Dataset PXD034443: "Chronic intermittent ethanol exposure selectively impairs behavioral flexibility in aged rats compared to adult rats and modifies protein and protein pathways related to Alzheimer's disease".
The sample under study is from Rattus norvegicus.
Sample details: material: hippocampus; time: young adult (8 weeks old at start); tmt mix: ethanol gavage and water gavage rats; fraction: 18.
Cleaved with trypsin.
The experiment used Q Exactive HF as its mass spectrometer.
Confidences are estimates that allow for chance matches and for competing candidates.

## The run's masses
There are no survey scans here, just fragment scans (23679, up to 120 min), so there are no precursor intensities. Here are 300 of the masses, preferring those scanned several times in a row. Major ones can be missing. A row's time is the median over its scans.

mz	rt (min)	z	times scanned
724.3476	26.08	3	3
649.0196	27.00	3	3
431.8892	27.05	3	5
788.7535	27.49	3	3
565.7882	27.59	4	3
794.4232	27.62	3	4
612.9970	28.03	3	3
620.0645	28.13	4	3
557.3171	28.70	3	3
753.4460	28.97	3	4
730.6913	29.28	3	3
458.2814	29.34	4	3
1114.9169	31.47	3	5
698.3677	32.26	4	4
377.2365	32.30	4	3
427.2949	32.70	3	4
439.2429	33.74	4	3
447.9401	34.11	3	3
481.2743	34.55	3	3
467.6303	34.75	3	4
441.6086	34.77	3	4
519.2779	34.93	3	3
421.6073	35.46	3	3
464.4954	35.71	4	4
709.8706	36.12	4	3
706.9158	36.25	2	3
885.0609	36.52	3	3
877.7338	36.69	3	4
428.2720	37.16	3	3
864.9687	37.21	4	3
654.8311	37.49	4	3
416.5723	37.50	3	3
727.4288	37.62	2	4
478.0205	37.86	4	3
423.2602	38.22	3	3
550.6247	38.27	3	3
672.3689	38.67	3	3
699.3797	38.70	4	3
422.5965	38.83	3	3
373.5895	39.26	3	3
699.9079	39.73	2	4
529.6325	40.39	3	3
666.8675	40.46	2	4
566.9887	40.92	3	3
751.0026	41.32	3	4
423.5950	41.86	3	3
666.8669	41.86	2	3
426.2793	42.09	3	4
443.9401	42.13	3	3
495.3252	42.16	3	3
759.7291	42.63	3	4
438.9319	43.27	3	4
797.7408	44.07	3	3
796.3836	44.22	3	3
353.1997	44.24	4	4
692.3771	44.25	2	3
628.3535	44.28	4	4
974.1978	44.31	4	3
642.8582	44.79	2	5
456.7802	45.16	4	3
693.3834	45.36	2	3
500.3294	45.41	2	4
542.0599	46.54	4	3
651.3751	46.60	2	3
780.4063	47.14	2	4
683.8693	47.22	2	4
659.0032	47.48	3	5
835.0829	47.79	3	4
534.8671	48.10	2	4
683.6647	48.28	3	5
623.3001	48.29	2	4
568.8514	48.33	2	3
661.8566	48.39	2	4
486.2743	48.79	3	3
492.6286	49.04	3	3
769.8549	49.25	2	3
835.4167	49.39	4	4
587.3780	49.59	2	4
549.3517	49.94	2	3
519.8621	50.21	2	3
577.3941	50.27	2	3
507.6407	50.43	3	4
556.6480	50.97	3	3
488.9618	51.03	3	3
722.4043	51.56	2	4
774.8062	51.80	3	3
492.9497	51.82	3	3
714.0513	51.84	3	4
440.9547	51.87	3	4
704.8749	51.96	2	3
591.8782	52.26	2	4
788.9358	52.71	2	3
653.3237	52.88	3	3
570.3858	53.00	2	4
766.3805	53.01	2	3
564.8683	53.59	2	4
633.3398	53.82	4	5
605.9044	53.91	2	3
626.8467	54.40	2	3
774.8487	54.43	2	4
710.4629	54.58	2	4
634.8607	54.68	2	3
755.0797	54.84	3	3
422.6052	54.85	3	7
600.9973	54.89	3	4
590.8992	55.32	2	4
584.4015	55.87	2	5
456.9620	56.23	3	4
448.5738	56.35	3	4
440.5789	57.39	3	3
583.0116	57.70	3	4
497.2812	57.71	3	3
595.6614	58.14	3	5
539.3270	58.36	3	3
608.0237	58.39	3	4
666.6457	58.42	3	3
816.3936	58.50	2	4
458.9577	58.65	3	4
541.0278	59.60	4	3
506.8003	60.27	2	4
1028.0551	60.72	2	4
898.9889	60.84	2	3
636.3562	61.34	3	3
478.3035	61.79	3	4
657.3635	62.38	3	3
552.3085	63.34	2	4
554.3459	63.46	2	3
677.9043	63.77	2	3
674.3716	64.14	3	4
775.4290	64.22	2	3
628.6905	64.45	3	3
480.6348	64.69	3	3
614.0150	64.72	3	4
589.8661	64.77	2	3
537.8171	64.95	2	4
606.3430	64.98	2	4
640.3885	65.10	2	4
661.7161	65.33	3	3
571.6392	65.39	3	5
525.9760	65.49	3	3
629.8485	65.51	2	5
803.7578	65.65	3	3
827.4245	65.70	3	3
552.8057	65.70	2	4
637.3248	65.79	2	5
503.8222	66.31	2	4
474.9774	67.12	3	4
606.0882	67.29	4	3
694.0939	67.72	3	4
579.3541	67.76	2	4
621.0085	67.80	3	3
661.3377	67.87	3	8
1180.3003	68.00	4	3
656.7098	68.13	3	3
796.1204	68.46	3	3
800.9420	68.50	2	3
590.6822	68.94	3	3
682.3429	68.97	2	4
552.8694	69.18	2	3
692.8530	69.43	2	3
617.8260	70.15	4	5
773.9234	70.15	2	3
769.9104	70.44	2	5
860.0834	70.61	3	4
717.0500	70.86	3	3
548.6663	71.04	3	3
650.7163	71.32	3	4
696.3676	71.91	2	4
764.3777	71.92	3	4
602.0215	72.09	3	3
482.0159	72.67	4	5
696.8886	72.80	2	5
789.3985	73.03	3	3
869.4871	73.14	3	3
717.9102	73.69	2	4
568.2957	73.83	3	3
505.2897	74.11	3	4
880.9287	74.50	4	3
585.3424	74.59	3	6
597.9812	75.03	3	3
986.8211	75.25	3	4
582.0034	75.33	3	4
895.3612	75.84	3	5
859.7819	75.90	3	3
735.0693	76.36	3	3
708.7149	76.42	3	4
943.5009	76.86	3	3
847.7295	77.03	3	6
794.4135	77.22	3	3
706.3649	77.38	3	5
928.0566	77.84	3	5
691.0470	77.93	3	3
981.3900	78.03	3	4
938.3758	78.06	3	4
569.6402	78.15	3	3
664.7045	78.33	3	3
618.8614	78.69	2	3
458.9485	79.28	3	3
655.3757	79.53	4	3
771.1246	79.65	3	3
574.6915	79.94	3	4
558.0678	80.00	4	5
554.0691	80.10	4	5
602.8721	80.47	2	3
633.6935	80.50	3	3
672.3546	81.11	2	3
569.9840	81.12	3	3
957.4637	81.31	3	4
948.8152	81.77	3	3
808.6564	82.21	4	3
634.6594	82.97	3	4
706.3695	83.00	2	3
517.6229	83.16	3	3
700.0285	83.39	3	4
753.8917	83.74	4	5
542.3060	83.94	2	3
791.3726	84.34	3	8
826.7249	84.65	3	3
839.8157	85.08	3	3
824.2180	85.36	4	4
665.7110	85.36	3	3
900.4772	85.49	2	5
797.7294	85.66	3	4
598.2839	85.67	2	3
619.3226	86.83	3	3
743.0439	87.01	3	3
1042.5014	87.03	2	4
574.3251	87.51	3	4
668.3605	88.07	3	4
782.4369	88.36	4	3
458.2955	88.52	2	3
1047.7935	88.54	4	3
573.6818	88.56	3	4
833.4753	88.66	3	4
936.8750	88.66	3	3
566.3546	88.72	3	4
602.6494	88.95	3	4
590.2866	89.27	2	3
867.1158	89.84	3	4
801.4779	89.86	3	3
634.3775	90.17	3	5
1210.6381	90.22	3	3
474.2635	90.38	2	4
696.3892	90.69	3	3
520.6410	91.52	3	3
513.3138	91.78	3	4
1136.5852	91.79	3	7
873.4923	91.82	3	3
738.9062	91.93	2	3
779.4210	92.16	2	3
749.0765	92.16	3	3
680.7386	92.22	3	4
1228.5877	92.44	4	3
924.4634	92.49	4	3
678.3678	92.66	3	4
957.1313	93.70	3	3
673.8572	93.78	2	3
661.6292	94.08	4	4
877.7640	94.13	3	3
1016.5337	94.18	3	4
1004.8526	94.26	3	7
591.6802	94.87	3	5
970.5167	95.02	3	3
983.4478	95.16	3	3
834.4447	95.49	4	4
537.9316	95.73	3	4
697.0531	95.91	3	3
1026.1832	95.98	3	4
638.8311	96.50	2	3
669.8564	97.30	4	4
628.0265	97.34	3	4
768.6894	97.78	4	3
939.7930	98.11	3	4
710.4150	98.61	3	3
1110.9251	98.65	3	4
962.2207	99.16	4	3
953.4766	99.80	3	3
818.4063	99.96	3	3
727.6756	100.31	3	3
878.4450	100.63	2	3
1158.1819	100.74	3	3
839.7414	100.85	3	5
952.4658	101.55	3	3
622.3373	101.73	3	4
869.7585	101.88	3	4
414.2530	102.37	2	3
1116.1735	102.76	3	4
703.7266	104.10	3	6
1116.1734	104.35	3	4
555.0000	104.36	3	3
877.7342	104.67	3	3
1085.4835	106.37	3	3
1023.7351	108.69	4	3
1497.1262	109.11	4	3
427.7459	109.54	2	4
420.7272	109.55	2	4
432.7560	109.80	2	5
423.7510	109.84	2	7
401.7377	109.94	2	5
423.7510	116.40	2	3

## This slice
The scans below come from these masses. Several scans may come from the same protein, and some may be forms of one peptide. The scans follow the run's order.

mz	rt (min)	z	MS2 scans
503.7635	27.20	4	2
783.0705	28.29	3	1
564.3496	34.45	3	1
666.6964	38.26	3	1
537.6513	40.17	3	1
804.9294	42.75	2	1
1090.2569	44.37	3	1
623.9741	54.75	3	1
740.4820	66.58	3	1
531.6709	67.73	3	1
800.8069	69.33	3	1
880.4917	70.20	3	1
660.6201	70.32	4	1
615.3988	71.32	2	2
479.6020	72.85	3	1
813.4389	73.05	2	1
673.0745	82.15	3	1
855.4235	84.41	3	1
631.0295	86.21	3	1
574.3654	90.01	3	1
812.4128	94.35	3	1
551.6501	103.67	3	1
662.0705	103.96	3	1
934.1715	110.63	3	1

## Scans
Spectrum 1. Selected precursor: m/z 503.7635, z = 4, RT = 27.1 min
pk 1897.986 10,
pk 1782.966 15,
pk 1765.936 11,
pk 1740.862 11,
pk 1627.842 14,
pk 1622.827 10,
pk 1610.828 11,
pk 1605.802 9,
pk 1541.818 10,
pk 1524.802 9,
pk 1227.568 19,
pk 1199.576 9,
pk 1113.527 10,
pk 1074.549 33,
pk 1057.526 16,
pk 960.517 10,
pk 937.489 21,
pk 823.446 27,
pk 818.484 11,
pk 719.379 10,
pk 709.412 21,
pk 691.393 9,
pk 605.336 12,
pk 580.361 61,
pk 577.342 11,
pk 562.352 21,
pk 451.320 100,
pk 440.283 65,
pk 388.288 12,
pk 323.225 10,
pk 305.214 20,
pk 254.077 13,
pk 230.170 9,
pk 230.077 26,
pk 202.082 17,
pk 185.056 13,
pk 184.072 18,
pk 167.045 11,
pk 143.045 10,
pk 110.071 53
Annotated peaks:
- y1 +K[TMTpro], 451.32
- y2 +E, 580.36
- y4 +NE, 823.45
- y5 +N, 937.49
- y6 +H, 1074.55
- y2-H2O, 562.35
- y3-H2O, 691.39
- imm(H), 110.07
- intact tag, 305.21
Assignment: [TMTpro]-NDGALYHNNEEK[TMTpro]
P(correct): 99%
Alternatives: none

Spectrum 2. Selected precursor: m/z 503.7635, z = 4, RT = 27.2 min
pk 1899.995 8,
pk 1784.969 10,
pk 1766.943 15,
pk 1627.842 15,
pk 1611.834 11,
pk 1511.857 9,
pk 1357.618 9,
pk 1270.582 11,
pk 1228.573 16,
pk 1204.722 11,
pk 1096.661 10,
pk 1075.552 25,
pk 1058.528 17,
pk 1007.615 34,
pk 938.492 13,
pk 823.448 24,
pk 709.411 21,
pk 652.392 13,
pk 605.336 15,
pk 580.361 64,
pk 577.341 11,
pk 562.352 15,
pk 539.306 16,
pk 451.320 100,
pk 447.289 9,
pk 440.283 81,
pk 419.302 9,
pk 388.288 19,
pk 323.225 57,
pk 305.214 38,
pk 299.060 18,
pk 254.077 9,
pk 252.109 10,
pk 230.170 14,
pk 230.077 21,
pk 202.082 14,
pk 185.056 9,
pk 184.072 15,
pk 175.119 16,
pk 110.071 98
The same precursor as scan 1 and at about the same time. Shared peaks include that scan's y1, y2 and y4.
Annotated peaks:
- y1 +K[TMTpro], 451.32
- y2 +E, 580.36
- y3 +E, 709.41
- y4 +N, 823.45
- b6, 938.49
- b7 +H, 1075.55
- y2-H2O, 562.35
- b7-NH3, 1058.53
- HN internal, 252.11
- imm(H), 110.07
- intact tag, 305.21
Assignment: [TMTpro]-NDGALYHNNEEK[TMTpro]
P(correct): 99%
Alternatives: none

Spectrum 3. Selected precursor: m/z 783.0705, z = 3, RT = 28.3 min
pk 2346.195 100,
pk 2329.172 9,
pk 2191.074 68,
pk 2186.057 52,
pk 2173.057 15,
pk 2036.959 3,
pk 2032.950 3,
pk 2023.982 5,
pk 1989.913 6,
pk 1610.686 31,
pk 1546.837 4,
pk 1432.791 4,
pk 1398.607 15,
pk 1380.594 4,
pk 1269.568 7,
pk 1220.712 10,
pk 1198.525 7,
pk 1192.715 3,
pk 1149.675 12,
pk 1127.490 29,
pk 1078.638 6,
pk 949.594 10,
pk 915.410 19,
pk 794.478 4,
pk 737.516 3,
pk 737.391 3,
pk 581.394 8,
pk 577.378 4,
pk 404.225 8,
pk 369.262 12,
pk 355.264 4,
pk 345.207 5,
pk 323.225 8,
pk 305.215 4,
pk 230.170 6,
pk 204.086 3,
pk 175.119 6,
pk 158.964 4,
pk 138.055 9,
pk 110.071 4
Annotated peaks:
- y1 +R, 175.12
- y4 +GTA, 404.23
- y8, 915.41
- y10 +PD, 1127.49
- y11 +A, 1198.53
- y12 +A, 1269.57
- y13 +E, 1398.61
- y15 +PD, 1610.69
- b1 +[TMTpro]-K[TMTpro], 737.52
- b1^2+, 369.26
- b3 +PD, 949.59
- b4 +E, 1078.64
- b5 +A, 1149.68
- b6 +A, 1220.71
- b8 +PD, 1432.79
- b9 +N, 1546.84
- y13-H2O, 1380.59
- a6, 1192.72
- imm(H), 110.07
- intact tag, 305.22
Assignment: [TMTpro]-K[TMTpro]PDEAAPDNHMEGTAR
P(correct): 99%
Alternatives: none

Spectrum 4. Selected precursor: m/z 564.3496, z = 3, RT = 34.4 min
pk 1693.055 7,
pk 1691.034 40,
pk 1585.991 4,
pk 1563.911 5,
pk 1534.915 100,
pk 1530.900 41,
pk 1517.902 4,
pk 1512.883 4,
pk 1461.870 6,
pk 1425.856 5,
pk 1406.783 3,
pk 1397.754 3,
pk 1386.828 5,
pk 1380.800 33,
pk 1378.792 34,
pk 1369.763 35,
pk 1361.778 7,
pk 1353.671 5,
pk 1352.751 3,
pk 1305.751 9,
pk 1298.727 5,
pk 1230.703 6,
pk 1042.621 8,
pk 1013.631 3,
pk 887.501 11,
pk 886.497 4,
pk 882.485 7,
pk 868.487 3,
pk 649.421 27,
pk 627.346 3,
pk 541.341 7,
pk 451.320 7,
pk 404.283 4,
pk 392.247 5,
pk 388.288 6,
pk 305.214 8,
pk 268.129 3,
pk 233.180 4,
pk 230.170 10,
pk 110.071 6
Annotated peaks: no assignments
Assignment: no confident match

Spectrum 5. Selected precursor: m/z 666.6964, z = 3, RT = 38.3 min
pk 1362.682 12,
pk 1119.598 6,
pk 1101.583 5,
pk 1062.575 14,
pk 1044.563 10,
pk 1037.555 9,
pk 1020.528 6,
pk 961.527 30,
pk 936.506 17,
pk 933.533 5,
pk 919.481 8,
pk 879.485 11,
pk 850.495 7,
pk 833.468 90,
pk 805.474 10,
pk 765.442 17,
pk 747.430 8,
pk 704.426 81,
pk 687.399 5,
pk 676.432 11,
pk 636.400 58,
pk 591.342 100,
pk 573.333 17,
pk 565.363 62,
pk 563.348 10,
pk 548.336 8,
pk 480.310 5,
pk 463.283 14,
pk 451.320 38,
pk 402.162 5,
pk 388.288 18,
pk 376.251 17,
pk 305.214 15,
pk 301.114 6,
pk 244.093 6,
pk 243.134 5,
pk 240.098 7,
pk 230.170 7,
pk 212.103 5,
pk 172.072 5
Annotated peaks:
- y1 +K[TMTpro], 451.32
- y2 +N, 565.36
- y3 +A, 636.40
- y4 +E, 765.44
- y5 +N, 879.49
- y6 +G, 936.51
- y7 +T, 1037.56
- b1 +[TMTpro]-A, 376.25
- b2 +S, 463.28
- b3 +Q, 591.34
- b4 +L, 704.43
- b5 +E, 833.47
- b6 +Q, 961.53
- b7 +T, 1062.58
- b8 +G, 1119.60
- b10 +NE, 1362.68
- y2-NH3, 548.34
- y4-H2O, 747.43
- y6-NH3, 919.48
- y7-NH3, 1020.53
- b3-H2O, 573.33
- b4-NH3, 687.40
- b7-H2O, 1044.56
- b8-H2O, 1101.58
- a3, 563.35
- a4, 676.43
- a5, 805.47
- a6, 933.53
- GN internal, 172.07
- LE internal, 243.13
- NE internal, 244.09
- GNE internal, 301.11
- TGNE internal, 402.16
- intact tag, 305.21
Assignment: [TMTpro]-ASQLEQTGNEANK[TMTpro]
P(correct): 99%
Alternatives: none

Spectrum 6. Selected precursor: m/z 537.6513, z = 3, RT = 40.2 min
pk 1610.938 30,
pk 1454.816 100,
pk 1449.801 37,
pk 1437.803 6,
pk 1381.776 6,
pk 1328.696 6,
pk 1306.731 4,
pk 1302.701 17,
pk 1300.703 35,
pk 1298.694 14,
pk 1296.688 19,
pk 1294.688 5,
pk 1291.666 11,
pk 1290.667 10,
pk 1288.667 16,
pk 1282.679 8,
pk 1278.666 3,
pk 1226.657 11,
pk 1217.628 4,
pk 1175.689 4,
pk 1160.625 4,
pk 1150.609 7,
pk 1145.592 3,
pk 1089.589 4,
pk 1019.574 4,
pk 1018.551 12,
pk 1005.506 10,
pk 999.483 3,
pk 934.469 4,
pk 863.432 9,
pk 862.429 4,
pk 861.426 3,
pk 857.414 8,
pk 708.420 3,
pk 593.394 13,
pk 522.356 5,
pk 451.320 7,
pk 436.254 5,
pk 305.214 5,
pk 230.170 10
Annotated peaks: no assignments
Assignment: no confident match

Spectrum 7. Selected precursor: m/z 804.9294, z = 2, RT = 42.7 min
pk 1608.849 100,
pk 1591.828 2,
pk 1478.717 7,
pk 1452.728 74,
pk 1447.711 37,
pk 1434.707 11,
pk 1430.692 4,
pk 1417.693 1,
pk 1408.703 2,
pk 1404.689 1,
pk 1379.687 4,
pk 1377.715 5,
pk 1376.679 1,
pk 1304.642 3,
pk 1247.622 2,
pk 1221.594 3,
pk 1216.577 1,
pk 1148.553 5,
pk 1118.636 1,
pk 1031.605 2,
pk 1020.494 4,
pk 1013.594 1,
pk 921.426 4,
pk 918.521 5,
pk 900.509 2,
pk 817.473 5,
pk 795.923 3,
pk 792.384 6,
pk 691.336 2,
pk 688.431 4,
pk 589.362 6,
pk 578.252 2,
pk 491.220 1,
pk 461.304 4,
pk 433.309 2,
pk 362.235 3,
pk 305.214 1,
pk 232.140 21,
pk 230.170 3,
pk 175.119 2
Annotated peaks:
- y1 +R, 175.12
- y2 +G, 232.14
- y5 +SGD, 491.22
- y6 +S, 578.25
- y7 +I, 691.34
- y8 +T, 792.38
- y9 +E, 921.43
- y10 +V, 1020.49
- y11 +Q, 1148.55
- y12 +V, 1247.62
- b1 +[TMTpro]-G, 362.24
- b2 +V, 461.30
- b3 +Q, 589.36
- b4 +V, 688.43
- b5 +E, 817.47
- b6 +T, 918.52
- b7 +I, 1031.61
- b8 +S, 1118.64
- b11 +SGD, 1377.72
- b6-H2O, 900.51
- b7-H2O, 1013.59
- a2, 433.31
- prec-H2O^2+, 795.92
- prec, 1608.85
- intact tag, 305.21
Assignment: [TMTpro]-GVQVETISSGDGR
P(correct): 99%
Alternatives: none

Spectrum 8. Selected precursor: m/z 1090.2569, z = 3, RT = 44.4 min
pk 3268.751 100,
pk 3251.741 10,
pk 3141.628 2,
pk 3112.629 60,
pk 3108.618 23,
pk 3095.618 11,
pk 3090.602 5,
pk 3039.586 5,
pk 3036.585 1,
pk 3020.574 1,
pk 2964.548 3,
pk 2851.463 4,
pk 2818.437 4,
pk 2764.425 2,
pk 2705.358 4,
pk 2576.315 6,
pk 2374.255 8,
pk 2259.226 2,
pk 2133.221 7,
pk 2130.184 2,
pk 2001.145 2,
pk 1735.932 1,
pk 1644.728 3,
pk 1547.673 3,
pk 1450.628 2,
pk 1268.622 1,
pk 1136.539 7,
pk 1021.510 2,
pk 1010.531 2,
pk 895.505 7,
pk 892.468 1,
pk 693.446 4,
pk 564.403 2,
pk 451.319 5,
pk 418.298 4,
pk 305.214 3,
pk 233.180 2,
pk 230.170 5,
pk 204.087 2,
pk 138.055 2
Annotated peaks:
- y1 +K[TMTpro], 451.32
- y2 +I, 564.40
- y3 +E, 693.45
- y5 +SD, 895.51
- y6 +D, 1010.53
- y8 +EE, 1268.62
- y10 +K[TMTpro]K[TMTpro], 2133.22
- y16, 2764.43
- y17 +S, 2851.46
- b1 +[TMTpro]-L, 418.30
- b6, 892.47
- b7 +E, 1021.51
- b8 +D, 1136.54
- b10 +K[TMTpro]K[TMTpro], 2001.15
- b11 +E, 2130.18
- b12 +E, 2259.23
- b13 +D, 2374.26
- b15 +SD, 2576.32
- b16 +E, 2705.36
- b17 +I, 2818.44
- prec, 3268.75
- intact tag, 305.21
Assignment: [TMTpro]-LSSGNEEDK[TMTpro]K[TMTpro]EEDSDEIK[TMTpro]
P(correct): 99%
Alternatives: none

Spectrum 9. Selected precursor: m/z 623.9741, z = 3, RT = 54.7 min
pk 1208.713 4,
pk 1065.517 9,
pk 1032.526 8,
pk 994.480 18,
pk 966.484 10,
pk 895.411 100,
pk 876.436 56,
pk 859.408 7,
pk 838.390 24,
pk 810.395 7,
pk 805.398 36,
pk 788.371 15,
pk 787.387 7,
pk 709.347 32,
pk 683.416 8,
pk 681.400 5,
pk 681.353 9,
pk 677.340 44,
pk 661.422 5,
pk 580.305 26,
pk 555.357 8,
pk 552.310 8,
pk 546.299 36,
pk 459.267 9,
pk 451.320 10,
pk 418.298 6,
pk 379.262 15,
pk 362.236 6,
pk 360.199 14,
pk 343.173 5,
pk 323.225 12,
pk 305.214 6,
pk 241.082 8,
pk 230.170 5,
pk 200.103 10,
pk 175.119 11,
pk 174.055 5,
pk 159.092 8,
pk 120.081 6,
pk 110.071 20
Annotated peaks:
- y1 +R, 175.12
- y3 +GQ, 360.20
- y4 +V, 459.27
- y5 +S, 546.30
- y6 +M, 677.34
- y7 +Q, 805.40
- y8 +A, 876.44
- y10 +GV, 1032.53
- b1 +[TMTpro]-G, 362.24
- b2 +W[Dioxidation], 580.31
- b3 +E, 709.35
- b4 +E, 838.39
- b5 +G, 895.41
- b6 +V, 994.48
- b7 +A, 1065.52
- y3-NH3, 343.17
- y7-H2O, 787.39
- y7-NH3, 788.37
- y8-NH3, 859.41
- a2, 552.31
- a3, 681.35
- a4, 810.40
- a6, 966.48
- AQ internal, 200.10
- imm(W), 159.09
- intact tag, 305.21
Assignment: [TMTpro]-GW[Dioxidation]EEGVAQMSVGQR
P(correct): 90%
Alternatives: none

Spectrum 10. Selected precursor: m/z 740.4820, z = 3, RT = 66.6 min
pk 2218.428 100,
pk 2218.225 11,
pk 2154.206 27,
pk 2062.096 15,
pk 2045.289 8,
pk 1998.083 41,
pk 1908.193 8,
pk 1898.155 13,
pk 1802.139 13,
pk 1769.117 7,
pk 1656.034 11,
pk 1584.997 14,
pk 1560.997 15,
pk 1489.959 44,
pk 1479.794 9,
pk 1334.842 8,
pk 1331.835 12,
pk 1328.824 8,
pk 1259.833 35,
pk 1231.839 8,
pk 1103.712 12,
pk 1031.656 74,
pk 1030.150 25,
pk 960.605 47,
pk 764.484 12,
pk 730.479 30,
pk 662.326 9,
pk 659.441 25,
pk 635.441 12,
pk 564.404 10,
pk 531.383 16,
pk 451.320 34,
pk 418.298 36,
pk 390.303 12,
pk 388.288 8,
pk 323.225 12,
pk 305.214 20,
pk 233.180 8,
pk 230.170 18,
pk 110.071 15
Annotated peaks:
- y1 +K[TMTpro], 451.32
- y2 +I, 564.40
- y3 +A, 635.44
- y4 +E, 764.48
- y6 +PV, 960.61
- y8 +PK[TMTpro], 1489.96
- y9 +A, 1561.00
- y11 +IQ, 1802.14
- b1 +[TMTpro]-I, 418.30
- b2 +I, 531.38
- b3 +Q, 659.44
- b4 +A, 730.48
- b6 +PK[TMTpro], 1259.83
- b9 +PVE, 1585.00
- b10 +A, 1656.03
- b11 +I, 1769.12
- a1, 390.30
- a6, 1231.84
- intact tag, 305.21
Assignment: [TMTpro]-IIQAPK[TMTpro]PVEAIK[TMTpro]
P(correct): 99%
Alternatives: none

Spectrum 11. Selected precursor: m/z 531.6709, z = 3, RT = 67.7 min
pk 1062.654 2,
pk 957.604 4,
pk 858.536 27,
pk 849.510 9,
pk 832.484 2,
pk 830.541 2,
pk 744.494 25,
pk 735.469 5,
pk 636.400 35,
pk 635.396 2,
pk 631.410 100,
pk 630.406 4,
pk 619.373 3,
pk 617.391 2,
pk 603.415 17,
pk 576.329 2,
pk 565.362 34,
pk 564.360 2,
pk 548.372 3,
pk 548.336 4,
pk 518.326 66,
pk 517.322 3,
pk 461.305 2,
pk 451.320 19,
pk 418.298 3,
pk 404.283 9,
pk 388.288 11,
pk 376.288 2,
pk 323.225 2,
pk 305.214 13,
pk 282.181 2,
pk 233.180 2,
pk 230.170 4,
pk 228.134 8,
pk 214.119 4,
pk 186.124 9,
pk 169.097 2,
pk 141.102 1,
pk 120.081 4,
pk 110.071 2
Annotated peaks:
- y1 +K[TMTpro], 451.32
- y2 +N, 565.36
- y3 +A, 636.40
- y4 +V, 735.47
- y5 +N, 849.51
- b1 +[TMTpro]-V, 404.28
- b2 +N, 518.33
- b3 +I, 631.41
- b4 +I, 744.49
- b5 +N, 858.54
- b6 +V, 957.60
- y2-NH3, 548.34
- y3-NH3, 619.37
- y5-NH3, 832.48
- a1, 376.29
- a3, 603.42
- a5, 830.54
- NV-CO internal, 186.12
- NV internal, 214.12
- NI internal, 228.13
- intact tag, 305.21
Assignment: [TMTpro]-VNIINVANK[TMTpro]
P(correct): 99%
Alternatives: none

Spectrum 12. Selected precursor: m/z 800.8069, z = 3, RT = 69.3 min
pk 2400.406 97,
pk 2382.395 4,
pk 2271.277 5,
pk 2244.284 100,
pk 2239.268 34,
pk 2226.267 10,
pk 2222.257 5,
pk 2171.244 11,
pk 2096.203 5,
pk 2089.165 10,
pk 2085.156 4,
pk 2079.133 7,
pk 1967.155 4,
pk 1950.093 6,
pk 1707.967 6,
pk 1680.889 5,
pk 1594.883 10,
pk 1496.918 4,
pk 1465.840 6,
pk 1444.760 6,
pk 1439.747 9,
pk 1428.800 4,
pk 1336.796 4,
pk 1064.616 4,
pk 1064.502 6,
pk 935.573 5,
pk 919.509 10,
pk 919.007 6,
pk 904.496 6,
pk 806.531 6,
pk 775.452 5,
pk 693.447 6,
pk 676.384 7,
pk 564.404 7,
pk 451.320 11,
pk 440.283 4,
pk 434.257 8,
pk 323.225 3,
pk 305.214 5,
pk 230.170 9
Annotated peaks:
- y1 +K[TMTpro], 451.32
- y2 +L, 564.40
- y3 +E, 693.45
- y4 +L, 806.53
- y5 +E, 935.57
- y6 +E, 1064.62
- y7 +K[TMTpro], 1496.92
- y11, 1967.16
- b1 +[TMTpro]-E, 434.26
- b3 +IE, 676.38
- b4 +V, 775.45
- b5 +E, 904.50
- b6 +K[TMTpro], 1336.80
- b7 +E, 1465.84
- b8 +E, 1594.88
- b9 +L, 1707.97
- b10^2+ +E, 919.01
- b11 +L, 1950.09
- prec, 2400.41
- intact tag, 305.21
- b10^2+ M+1, 919.51
Assignment: [TMTpro]-EIEVEK[TMTpro]EELELK[TMTpro]
P(correct): 99%
Alternatives: none

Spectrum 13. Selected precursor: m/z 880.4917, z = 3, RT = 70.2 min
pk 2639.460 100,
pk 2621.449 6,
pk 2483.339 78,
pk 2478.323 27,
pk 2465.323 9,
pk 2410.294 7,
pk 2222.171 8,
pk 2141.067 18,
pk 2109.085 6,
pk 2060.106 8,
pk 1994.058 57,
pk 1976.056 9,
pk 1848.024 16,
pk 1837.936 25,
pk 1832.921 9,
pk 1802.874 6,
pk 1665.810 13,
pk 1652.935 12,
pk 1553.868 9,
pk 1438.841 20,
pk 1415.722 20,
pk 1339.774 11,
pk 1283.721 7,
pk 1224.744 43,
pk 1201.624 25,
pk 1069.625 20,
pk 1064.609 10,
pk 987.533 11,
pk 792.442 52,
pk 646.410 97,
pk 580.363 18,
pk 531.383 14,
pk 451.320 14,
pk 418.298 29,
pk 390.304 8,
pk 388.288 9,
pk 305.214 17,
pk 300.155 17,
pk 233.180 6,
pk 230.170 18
Annotated peaks:
- y1 +K[TMTpro], 451.32
- y2 +E, 580.36
- y4 +PD, 792.44
- y5 +K[TMTpro], 1224.74
- y6 +D, 1339.77
- y7 +V, 1438.84
- y8 +D, 1553.87
- y9 +V, 1652.94
- y12 +PED, 1994.06
- y13 +D, 2109.09
- y14 +L, 2222.17
- b1 +[TMTpro]-L, 418.30
- b2 +L, 531.38
- b3 +D, 646.41
- b6 +PED, 987.53
- b8 +VD, 1201.62
- b10 +VD, 1415.72
- b11 +K[TMTpro], 1848.02
- b13 +PD, 2060.11
- y12-H2O, 1976.06
- a1, 390.30
- prec, 2639.46
- intact tag, 305.21
Assignment: [TMTpro]-LLDPEDVDVDK[TMTpro]PDEK[TMTpro]
P(correct): 99%
Alternatives: none

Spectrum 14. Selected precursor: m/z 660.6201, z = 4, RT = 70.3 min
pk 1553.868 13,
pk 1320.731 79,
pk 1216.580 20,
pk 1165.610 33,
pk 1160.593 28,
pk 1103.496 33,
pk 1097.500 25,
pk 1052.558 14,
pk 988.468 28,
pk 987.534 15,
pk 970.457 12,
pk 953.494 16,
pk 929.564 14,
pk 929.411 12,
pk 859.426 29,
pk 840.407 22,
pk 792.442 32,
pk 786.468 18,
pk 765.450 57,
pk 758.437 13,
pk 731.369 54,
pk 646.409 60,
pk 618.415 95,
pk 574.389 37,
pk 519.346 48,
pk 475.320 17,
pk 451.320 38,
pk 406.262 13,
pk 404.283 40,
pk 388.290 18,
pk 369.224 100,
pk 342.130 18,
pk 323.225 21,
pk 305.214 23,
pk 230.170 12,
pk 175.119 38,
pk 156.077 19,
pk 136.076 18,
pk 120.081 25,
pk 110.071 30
Same neutral mass as scan 13, at another charge and at about the same time. Recurring here: that scan's b3, b6, y1, y4 and y8.
Annotated peaks:
- y1 +K[TMTpro], 451.32
- y4 +PDE, 792.44
- y8, 1553.87
- b3 +[TMTpro]-LLD, 646.41
- b6 +PED, 987.53
- a3, 618.42
- DPE internal, 342.13
- intact tag, 305.21
Assignment: [TMTpro]-LLDPEDVDVDK[TMTpro]PDEK[TMTpro]
P(correct): 90%
Alternatives: none

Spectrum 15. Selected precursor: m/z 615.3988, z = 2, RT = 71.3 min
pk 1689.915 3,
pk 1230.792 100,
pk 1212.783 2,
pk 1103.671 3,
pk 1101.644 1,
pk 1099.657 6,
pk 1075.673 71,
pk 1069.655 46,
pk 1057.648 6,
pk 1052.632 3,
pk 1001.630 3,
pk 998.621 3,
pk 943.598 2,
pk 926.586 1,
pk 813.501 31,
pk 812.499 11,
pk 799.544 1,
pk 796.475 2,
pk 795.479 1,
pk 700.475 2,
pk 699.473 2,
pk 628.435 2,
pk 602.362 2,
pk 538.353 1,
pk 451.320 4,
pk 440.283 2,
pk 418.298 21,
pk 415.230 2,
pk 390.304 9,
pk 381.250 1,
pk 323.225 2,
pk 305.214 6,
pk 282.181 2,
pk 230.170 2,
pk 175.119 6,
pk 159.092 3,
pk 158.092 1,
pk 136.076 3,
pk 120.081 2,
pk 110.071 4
Annotated peaks:
- y1 +R, 175.12
- y6, 602.36
- y8 +PI, 812.50
- b1 +[TMTpro]-I, 418.30
- b3 +PI, 628.44
- b4 +A, 699.47
- y1-NH3, 158.09
- y4-NH3, 415.23
- y8-NH3, 795.48
- a1, 390.30
- intact tag, 305.21
Assignment: [TMTpro]-IPIAVSGIR
P(correct): 99%
Alternatives: none

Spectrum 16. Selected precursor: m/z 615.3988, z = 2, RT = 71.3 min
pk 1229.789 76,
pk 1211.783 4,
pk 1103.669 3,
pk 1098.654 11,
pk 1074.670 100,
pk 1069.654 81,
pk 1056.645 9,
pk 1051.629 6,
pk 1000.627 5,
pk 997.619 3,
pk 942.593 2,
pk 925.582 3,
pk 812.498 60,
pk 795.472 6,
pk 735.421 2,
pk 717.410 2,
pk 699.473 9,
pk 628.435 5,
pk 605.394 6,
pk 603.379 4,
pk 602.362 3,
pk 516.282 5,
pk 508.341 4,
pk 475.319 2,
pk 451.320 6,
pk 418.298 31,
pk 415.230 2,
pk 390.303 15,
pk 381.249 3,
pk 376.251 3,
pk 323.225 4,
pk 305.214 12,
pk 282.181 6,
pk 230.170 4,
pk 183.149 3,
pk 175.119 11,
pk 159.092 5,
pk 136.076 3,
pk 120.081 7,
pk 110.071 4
Same precursor as scan 15 and at about the same time. Shared peaks include that scan's b1, b3, b4, y1, y6 and y8.
Annotated peaks:
- y1 +R, 175.12
- y6, 602.36
- y8 +PI, 812.50
- b1 +[TMTpro]-I, 418.30
- b3 +PI, 628.44
- b4 +A, 699.47
- b7 +VSG, 942.59
- y4-NH3, 415.23
- y8-NH3, 795.47
- a1, 390.30
- prec, 1229.79
- PIA internal, 282.18
- PIAV internal, 381.25
- intact tag, 305.21
Assignment: [TMTpro]-IPIAVSGIR
P(correct): 99%
Alternatives: none

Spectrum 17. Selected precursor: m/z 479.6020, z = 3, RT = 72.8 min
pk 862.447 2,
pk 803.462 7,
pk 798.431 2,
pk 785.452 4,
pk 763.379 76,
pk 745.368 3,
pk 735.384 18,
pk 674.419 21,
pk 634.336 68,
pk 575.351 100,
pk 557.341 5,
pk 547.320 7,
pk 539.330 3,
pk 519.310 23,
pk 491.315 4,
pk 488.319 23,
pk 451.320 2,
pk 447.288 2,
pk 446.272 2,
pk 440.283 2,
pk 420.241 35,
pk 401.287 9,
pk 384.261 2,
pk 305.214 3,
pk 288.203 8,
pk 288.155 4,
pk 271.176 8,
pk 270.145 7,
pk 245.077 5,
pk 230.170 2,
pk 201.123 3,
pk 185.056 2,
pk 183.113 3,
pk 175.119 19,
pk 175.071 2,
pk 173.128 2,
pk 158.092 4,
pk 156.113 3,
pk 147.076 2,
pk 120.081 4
Annotated peaks:
- y1 +R, 175.12
- y2 +L, 288.20
- y3 +L, 401.29
- y4 +S, 488.32
- y5 +S, 575.35
- y6 +V, 674.42
- y7 +E, 803.46
- b1 +[TMTpro]-D, 420.24
- b2 +V, 519.31
- b3 +D, 634.34
- b4 +E, 763.38
- b5 +V, 862.45
- y1-NH3, 158.09
- y2-NH3, 271.18
- y3-NH3, 384.26
- y5-H2O, 557.34
- y7-H2O, 785.45
- b4-H2O, 745.37
- a2, 491.32
- a4, 735.38
- SS-CO internal, 147.08
- SL-CO internal, 173.13
- SS internal, 175.07
- SL-H2O internal, 183.11
- SL internal, 201.12
- DE internal, 245.08
- SSL-H2O internal, 270.15
- SSL internal, 288.16
- intact tag, 305.21
Assignment: [TMTpro]-DVDEVSSLLR
P(correct): 99%
Alternatives: none

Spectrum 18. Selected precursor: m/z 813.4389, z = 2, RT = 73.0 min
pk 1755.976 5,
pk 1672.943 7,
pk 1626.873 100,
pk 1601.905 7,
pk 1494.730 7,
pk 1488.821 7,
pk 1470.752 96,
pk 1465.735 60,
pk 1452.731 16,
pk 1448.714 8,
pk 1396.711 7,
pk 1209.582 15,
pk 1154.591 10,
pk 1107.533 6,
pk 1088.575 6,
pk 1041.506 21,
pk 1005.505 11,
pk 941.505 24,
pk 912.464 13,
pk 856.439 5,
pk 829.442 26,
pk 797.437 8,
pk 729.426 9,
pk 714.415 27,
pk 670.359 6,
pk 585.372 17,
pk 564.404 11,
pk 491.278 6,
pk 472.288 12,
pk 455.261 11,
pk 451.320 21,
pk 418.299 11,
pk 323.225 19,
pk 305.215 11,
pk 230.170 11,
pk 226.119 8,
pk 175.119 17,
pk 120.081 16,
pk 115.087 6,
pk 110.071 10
Annotated peaks:
- y1 +R, 175.12
- y4 +PSL, 472.29
- y5 +I, 585.37
- y6 +E, 714.42
- y7 +D, 829.44
- y9 +YD, 1107.53
- b1 +[TMTpro]-L, 418.30
- b4 +TYD, 797.44
- b5 +D, 912.46
- b6 +E, 1041.51
- b7 +I, 1154.59
- y4-NH3, 455.26
- intact tag, 305.22
Assignment: [TMTpro]-LTYDDEIPSLR
P(correct): 99%
Alternatives: none

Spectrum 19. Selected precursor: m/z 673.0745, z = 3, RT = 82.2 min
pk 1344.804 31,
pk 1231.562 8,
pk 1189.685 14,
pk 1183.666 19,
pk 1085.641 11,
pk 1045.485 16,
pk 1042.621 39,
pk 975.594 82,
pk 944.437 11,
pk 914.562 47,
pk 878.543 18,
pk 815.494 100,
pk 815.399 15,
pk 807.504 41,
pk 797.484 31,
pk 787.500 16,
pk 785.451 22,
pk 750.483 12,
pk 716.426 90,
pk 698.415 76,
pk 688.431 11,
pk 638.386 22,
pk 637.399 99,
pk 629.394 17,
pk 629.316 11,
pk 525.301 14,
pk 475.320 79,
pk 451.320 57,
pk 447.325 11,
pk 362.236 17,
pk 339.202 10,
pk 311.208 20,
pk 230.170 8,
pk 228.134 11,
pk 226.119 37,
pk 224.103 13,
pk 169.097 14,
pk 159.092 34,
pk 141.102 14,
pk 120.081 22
Annotated peaks:
- y1 +K[TMTpro], 451.32
- y2 +W, 637.40
- y3 +I, 750.48
- y4 +G, 807.50
- y5 +A, 878.54
- y6 +P, 975.59
- b1 +[TMTpro]-G, 362.24
- b2 +L, 475.32
- b4 +PG, 629.39
- b5 +S, 716.43
- b6 +V, 815.49
- b7 +V, 914.56
- b8 +Q, 1042.62
- b5-H2O, 698.42
- b6-H2O, 797.48
- a2, 447.33
- a5, 688.43
- a6, 787.50
- PA-CO internal, 141.10
- PA internal, 169.10
- QP internal, 226.12
- VQ internal, 228.13
- PAGI internal, 339.20
- imm(W), 159.09
Assignment: [TMTpro]-GLPGSVVQPAGIWK[TMTpro]
P(correct): 99%
Alternatives: none

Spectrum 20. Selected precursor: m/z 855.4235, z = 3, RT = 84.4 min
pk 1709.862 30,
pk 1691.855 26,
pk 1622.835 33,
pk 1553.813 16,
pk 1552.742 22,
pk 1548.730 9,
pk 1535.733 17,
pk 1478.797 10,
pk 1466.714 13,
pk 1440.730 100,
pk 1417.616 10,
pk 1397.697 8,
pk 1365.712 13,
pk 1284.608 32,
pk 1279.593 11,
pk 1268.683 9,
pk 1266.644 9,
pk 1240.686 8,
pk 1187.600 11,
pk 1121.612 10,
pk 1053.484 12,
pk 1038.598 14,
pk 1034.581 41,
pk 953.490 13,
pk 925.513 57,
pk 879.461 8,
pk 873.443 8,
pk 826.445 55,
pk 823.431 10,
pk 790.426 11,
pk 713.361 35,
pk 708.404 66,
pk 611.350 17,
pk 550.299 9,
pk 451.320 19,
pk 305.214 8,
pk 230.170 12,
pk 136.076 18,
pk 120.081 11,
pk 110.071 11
Annotated peaks:
- y1 +K[TMTpro], 451.32
- y2 +C[Carbamidomethyl], 611.35
- y3 +P, 708.40
- y4 +D, 823.43
- y6 +DD, 1053.48
- b2 +[TMTpro]-MN, 550.30
- b3 +Y, 713.36
- b4 +L, 826.45
- b5 +V, 925.51
- b6 +L, 1038.60
- imm(Y), 136.08
- intact tag, 305.21
Assignment: [TMTpro]-MNYLVLEEDVDDDPC[Carbamidomethyl]K[TMTpro] via the M+1 peak
P(correct): 99%
Alternatives: none

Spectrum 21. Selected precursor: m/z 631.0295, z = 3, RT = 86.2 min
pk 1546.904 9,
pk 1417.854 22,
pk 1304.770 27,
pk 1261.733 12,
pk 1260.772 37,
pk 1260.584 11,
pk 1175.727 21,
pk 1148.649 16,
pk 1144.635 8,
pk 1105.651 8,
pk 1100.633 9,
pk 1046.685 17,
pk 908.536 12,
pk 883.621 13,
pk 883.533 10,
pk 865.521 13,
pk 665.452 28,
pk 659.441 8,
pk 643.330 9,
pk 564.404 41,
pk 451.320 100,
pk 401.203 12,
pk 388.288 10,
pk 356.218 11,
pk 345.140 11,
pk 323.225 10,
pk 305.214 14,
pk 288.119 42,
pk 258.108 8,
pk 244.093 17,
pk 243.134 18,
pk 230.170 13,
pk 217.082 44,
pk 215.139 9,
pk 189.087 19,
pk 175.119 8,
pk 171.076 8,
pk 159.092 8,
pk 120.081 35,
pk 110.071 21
Annotated peaks:
- y1 +K[TMTpro], 451.32
- y2 +L, 564.40
- y3 +T, 665.45
- y5 +DQ, 908.54
- b2 +SE, 217.08
- b3 +A, 288.12
- b4 +L, 401.20
- b6 +LE, 643.33
- a2, 189.09
- TL internal, 215.14
- LE internal, 243.13
- QD internal, 244.09
- DQT internal, 345.14
- LLE internal, 356.22
- intact tag, 305.21
Assignment: SEALLELVQDQTLK[TMTpro]
P(correct): 99%
Alternatives: none

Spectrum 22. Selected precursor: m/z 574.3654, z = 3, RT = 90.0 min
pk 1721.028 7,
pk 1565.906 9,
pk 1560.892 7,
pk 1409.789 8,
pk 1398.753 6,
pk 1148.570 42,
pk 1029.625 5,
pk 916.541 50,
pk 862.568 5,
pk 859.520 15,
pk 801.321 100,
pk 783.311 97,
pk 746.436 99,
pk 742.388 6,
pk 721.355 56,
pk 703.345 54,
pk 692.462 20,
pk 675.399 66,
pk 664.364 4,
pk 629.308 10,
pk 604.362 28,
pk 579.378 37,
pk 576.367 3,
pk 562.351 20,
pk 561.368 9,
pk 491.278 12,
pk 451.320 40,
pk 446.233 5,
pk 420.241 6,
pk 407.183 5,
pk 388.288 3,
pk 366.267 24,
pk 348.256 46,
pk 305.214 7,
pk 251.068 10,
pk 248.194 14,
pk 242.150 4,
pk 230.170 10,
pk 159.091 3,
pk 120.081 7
Annotated peaks:
- y1 +K[TMTpro], 451.32
- y2 +Q, 579.38
- y3 +L, 692.46
- y5 +GL, 862.57
- b1 +[TMTpro]-D, 420.24
- b2 +A, 491.28
- b3 +I, 604.36
- b4 +A, 675.40
- b5 +A, 746.44
- b6 +L, 859.52
- b7 +G, 916.54
- b8 +L, 1029.63
- y2-H2O, 561.37
- y2-NH3, 562.35
- a3, 576.37
- LQ internal, 242.15
- intact tag, 305.21
Assignment: [TMTpro]-DAIAALGLLQK[TMTpro]
P(correct): 99%
Alternatives: none

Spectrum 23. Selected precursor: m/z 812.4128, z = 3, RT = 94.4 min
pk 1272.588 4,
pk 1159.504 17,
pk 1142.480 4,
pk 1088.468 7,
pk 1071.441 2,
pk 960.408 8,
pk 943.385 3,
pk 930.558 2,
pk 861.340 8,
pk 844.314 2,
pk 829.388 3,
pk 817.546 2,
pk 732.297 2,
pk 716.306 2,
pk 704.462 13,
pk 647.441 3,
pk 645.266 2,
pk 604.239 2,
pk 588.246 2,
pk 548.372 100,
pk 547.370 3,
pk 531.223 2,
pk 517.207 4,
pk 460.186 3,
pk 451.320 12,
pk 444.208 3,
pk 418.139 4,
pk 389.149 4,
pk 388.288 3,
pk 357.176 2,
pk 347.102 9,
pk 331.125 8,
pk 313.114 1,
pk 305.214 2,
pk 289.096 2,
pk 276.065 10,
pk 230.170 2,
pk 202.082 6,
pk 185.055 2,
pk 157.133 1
Annotated peaks:
- y1 +K[TMTpro], 451.32
- y2 +P, 548.37
- y3 +V, 647.44
- y4 +G, 704.46
- y5 +L, 817.55
- b2 +NS, 202.08
- b3 +E, 331.13
- b4 +I, 444.21
- b5 +C[Carbamidomethyl], 604.24
- b6 +Q, 732.30
- b7 +E, 861.34
- b8 +V, 960.41
- b9 +Q, 1088.47
- b10 +A, 1159.50
- b11 +I, 1272.59
- b2-NH3, 185.06
- b3-H2O, 313.11
- b7-NH3, 844.31
- b8-NH3, 943.39
- b9-NH3, 1071.44
- b10-NH3, 1142.48
- C[Carbamidomethyl]D internal, 276.07
- C[Carbamidomethyl]Q internal, 289.10
- C[Carbamidomethyl]DA internal, 347.10
- QEV internal, 357.18
- IC[Carbamidomethyl]D internal, 389.15
- C[Carbamidomethyl]QE internal, 418.14
- AIC[Carbamidomethyl]D internal, 460.19
- C[Carbamidomethyl]QEV internal, 517.21
- EIC[Carbamidomethyl]Q internal, 531.22
- intact tag, 305.21
Assignment: NSEIC[Carbamidomethyl]QEVQAIC[Carbamidomethyl]DALGVPK[TMTpro]
P(correct): 99%
Alternatives: none

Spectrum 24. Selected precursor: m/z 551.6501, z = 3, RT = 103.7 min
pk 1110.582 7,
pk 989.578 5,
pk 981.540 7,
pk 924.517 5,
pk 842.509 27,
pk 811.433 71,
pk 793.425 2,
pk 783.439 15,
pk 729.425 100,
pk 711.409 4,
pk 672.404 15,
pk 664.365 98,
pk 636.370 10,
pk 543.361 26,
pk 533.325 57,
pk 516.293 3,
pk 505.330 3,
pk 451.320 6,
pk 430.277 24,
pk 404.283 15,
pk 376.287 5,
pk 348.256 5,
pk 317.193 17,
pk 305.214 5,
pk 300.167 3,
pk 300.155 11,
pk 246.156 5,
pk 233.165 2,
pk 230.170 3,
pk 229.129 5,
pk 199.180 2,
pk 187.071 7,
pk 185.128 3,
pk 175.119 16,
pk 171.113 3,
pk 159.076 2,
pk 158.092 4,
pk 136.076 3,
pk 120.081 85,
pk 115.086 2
Annotated peaks:
- y1 +R, 175.12
- y2 +A, 246.16
- y3 +A, 317.19
- y4 +L, 430.28
- y5 +L, 543.36
- y6 +E, 672.40
- y7 +G, 729.43
- y8 +L, 842.51
- y9 +F, 989.58
- b1 +[TMTpro]-V, 404.28
- b2 +E, 533.33
- b3 +M, 664.37
- b4 +F, 811.43
- b5 +L, 924.52
- b6 +G, 981.54
- b7 +E, 1110.58
- y1-NH3, 158.09
- y2-NH3, 229.13
- y3-NH3, 300.17
- y7-H2O, 711.41
- b4-H2O, 793.43
- a1, 376.29
- a2, 505.33
- a3, 636.37
- a4, 783.44
- GE-CO internal, 159.08
- LG internal, 171.11
- LA internal, 185.13
- GE internal, 187.07
- LGE internal, 300.16
- imm(F), 120.08
- intact tag, 305.21
Assignment: [TMTpro]-VEMFLGELLAAR
P(correct): 99%
Alternatives: none

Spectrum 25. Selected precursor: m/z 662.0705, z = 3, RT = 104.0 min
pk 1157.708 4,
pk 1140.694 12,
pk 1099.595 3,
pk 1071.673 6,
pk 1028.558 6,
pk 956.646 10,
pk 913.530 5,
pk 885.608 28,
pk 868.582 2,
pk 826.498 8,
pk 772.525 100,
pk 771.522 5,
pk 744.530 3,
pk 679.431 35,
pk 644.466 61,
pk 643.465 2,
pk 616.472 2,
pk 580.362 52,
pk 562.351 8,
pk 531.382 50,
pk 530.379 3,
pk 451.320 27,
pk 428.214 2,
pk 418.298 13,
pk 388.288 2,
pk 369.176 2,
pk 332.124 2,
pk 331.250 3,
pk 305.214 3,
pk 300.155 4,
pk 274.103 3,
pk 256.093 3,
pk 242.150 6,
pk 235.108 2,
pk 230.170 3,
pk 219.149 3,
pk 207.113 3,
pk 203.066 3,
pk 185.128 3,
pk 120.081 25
Annotated peaks:
- y1 +K[TMTpro], 451.32
- y2 +E, 580.36
- y3 +V, 679.43
- y4 +F, 826.50
- y5 +S, 913.53
- y6 +D, 1028.56
- y7 +A, 1099.60
- b1 +[TMTpro]-L, 418.30
- b2 +L, 531.38
- b3 +I, 644.47
- b4 +Q, 772.53
- b5 +L, 885.61
- b6 +A, 956.65
- b7 +D, 1071.67
- y2-H2O, 562.35
- b5-NH3, 868.58
- b8-H2O, 1140.69
- a3, 616.47
- a4, 744.53
- LA internal, 185.13
- DS internal, 203.07
- SF-CO internal, 207.11
- SF internal, 235.11
- IQ internal, 242.15
- ADS-H2O internal, 256.09
- ADS internal, 274.10
- LAD internal, 300.16
- QLAD internal, 428.21
- imm(F), 120.08
- intact tag, 305.21
Assignment: [TMTpro]-LLIQLADSFVEK[TMTpro]
P(correct): 99%
Alternatives: none

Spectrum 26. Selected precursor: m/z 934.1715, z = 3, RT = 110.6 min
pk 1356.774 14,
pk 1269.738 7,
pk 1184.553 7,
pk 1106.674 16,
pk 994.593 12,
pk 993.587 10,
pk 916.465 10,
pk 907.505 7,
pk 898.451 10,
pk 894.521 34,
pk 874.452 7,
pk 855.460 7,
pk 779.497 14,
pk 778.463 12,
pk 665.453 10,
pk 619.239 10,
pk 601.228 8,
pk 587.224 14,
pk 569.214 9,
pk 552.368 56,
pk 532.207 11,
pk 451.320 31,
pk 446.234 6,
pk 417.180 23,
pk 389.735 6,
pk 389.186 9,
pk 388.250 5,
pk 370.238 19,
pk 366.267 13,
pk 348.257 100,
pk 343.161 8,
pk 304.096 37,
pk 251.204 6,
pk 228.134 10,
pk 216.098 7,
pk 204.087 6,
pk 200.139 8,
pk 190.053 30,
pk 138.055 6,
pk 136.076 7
Annotated peaks:
- y1 +K[TMTpro], 451.32
- y2 +T, 552.37
- y3 +L, 665.45
- y4 +N, 779.50
- y5 +D, 894.52
- y6 +V, 993.59
- y7 +L, 1106.67
- y8 +Y, 1269.74
- y9 +S, 1356.77
- b1 +[Acetyl]-M[Oxidation], 190.05
- b2 +N, 304.10
- b3 +L, 417.18
- b4 +D, 532.21
- b5 +S, 619.24
- b5-H2O, 601.23
- a3, 389.19
- NL-CO internal, 200.14
- SQ internal, 216.10
- NL internal, 228.13
- NLD internal, 343.16
- imm(Y), 136.08
- y6 M+1, 994.59
Assignment: [Acetyl]-M[Oxidation]NLDSLSLALSQISYLVDNLTK[TMTpro]
P(correct): 99%
Alternatives: none

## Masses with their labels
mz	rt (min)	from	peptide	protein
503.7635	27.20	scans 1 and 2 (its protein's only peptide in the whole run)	[TMTpro]-NDGALYHNNEEK[TMTpro]	Spryd7 (rests on one peptide)
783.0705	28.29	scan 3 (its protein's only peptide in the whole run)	[TMTpro]-K[TMTpro]PDEAAPDNHMEGTAR	Zhx2 (rests on one peptide)
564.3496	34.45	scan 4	unlabelled	-
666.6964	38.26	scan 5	[TMTpro]-ASQLEQTGNEANK[TMTpro]	Syne1
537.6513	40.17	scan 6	unlabelled	-
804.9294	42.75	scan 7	[TMTpro]-GVQVETISSGDGR	Fkbp1a
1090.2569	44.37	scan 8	[TMTpro]-LSSGNEEDK[TMTpro]K[TMTpro]EEDSDEIK[TMTpro]	Chordc1
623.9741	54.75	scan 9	[TMTpro]-GW[Dioxidation]EEGVAQMSVGQR	Fkbp1a
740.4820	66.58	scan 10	[TMTpro]-IIQAPK[TMTpro]PVEAIK[TMTpro]	Chordc1
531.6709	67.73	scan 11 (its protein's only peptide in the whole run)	[TMTpro]-VNIINVANK[TMTpro]	Eif2a (rests on one peptide)
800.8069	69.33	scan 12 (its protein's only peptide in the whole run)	[TMTpro]-EIEVEK[TMTpro]EELELK[TMTpro]	Golgb1 (rests on one peptide)
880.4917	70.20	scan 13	[TMTpro]-LLDPEDVDVDK[TMTpro]PDEK[TMTpro]	Syne1
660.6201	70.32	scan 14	[TMTpro]-LLDPEDVDVDK[TMTpro]PDEK[TMTpro]	Syne1
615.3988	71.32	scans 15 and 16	[TMTpro]-IPIAVSGIR	Gcn1
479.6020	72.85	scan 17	[TMTpro]-DVDEVSSLLR	Cct8
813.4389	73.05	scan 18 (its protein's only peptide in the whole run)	[TMTpro]-LTYDDEIPSLR	Dis3 (rests on one peptide)
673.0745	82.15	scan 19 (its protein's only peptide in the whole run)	[TMTpro]-GLPGSVVQPAGIWK[TMTpro]	Alg3 (rests on one peptide)
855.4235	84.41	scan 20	[TMTpro]-MNYLVLEEDVDDDPC[Carbamidomethyl]K[TMTpro] via the M+1 peak	Kalrn
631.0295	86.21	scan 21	SEALLELVQDQTLK[TMTpro]	Syne1
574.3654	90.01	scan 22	[TMTpro]-DAIAALGLLQK[TMTpro]	Cnot1
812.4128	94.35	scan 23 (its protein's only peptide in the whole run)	NSEIC[Carbamidomethyl]QEVQAIC[Carbamidomethyl]DALGVPK[TMTpro]	Fam98b (rests on one peptide)
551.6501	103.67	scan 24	[TMTpro]-VEMFLGELLAAR	Syne1
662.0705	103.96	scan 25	[TMTpro]-LLIQLADSFVEK[TMTpro]	Kalrn
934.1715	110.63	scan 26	[Acetyl]-M[Oxidation]NLDSLSLALSQISYLVDNLTK[TMTpro]	Cnot1

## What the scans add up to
- Scans 5, 13, 14, 21 and 24: 4 peptides of Spectrin repeat containing nuclear envelope protein 1 (Syne1, A0ABK0LEP2). These scans cover residues 262-276, 2548-2559, 3868-3881 and 5154-5166 of its 8820 residues.
- Scans 7 and 9: 2 peptides of Peptidyl-prolyl cis-trans isomerase FKBP1A (Fkbp1a, Q62658). These scans cover residues 2-14 and 59-72 of its 108 residues.
- Scans 8 and 10: 2 peptides of Cysteine and histidine-rich domain-containing protein 1 (Chordc1, D4A4T9). These scans cover residues 96-107 and 135-152 of its 331 residues.
- Scans 20 and 25: 2 peptides of Kalirin (Kalrn, P97924). These scans cover residues 1163-1174 and 2149-2164 of its 2959 residues.
- Scans 22 and 26: 2 peptides of CCR4-NOT transcription complex, subunit 1 (Cnot1, G3V7M0). These scans cover residues 1-22 and 1654-1664 of its 2376 residues.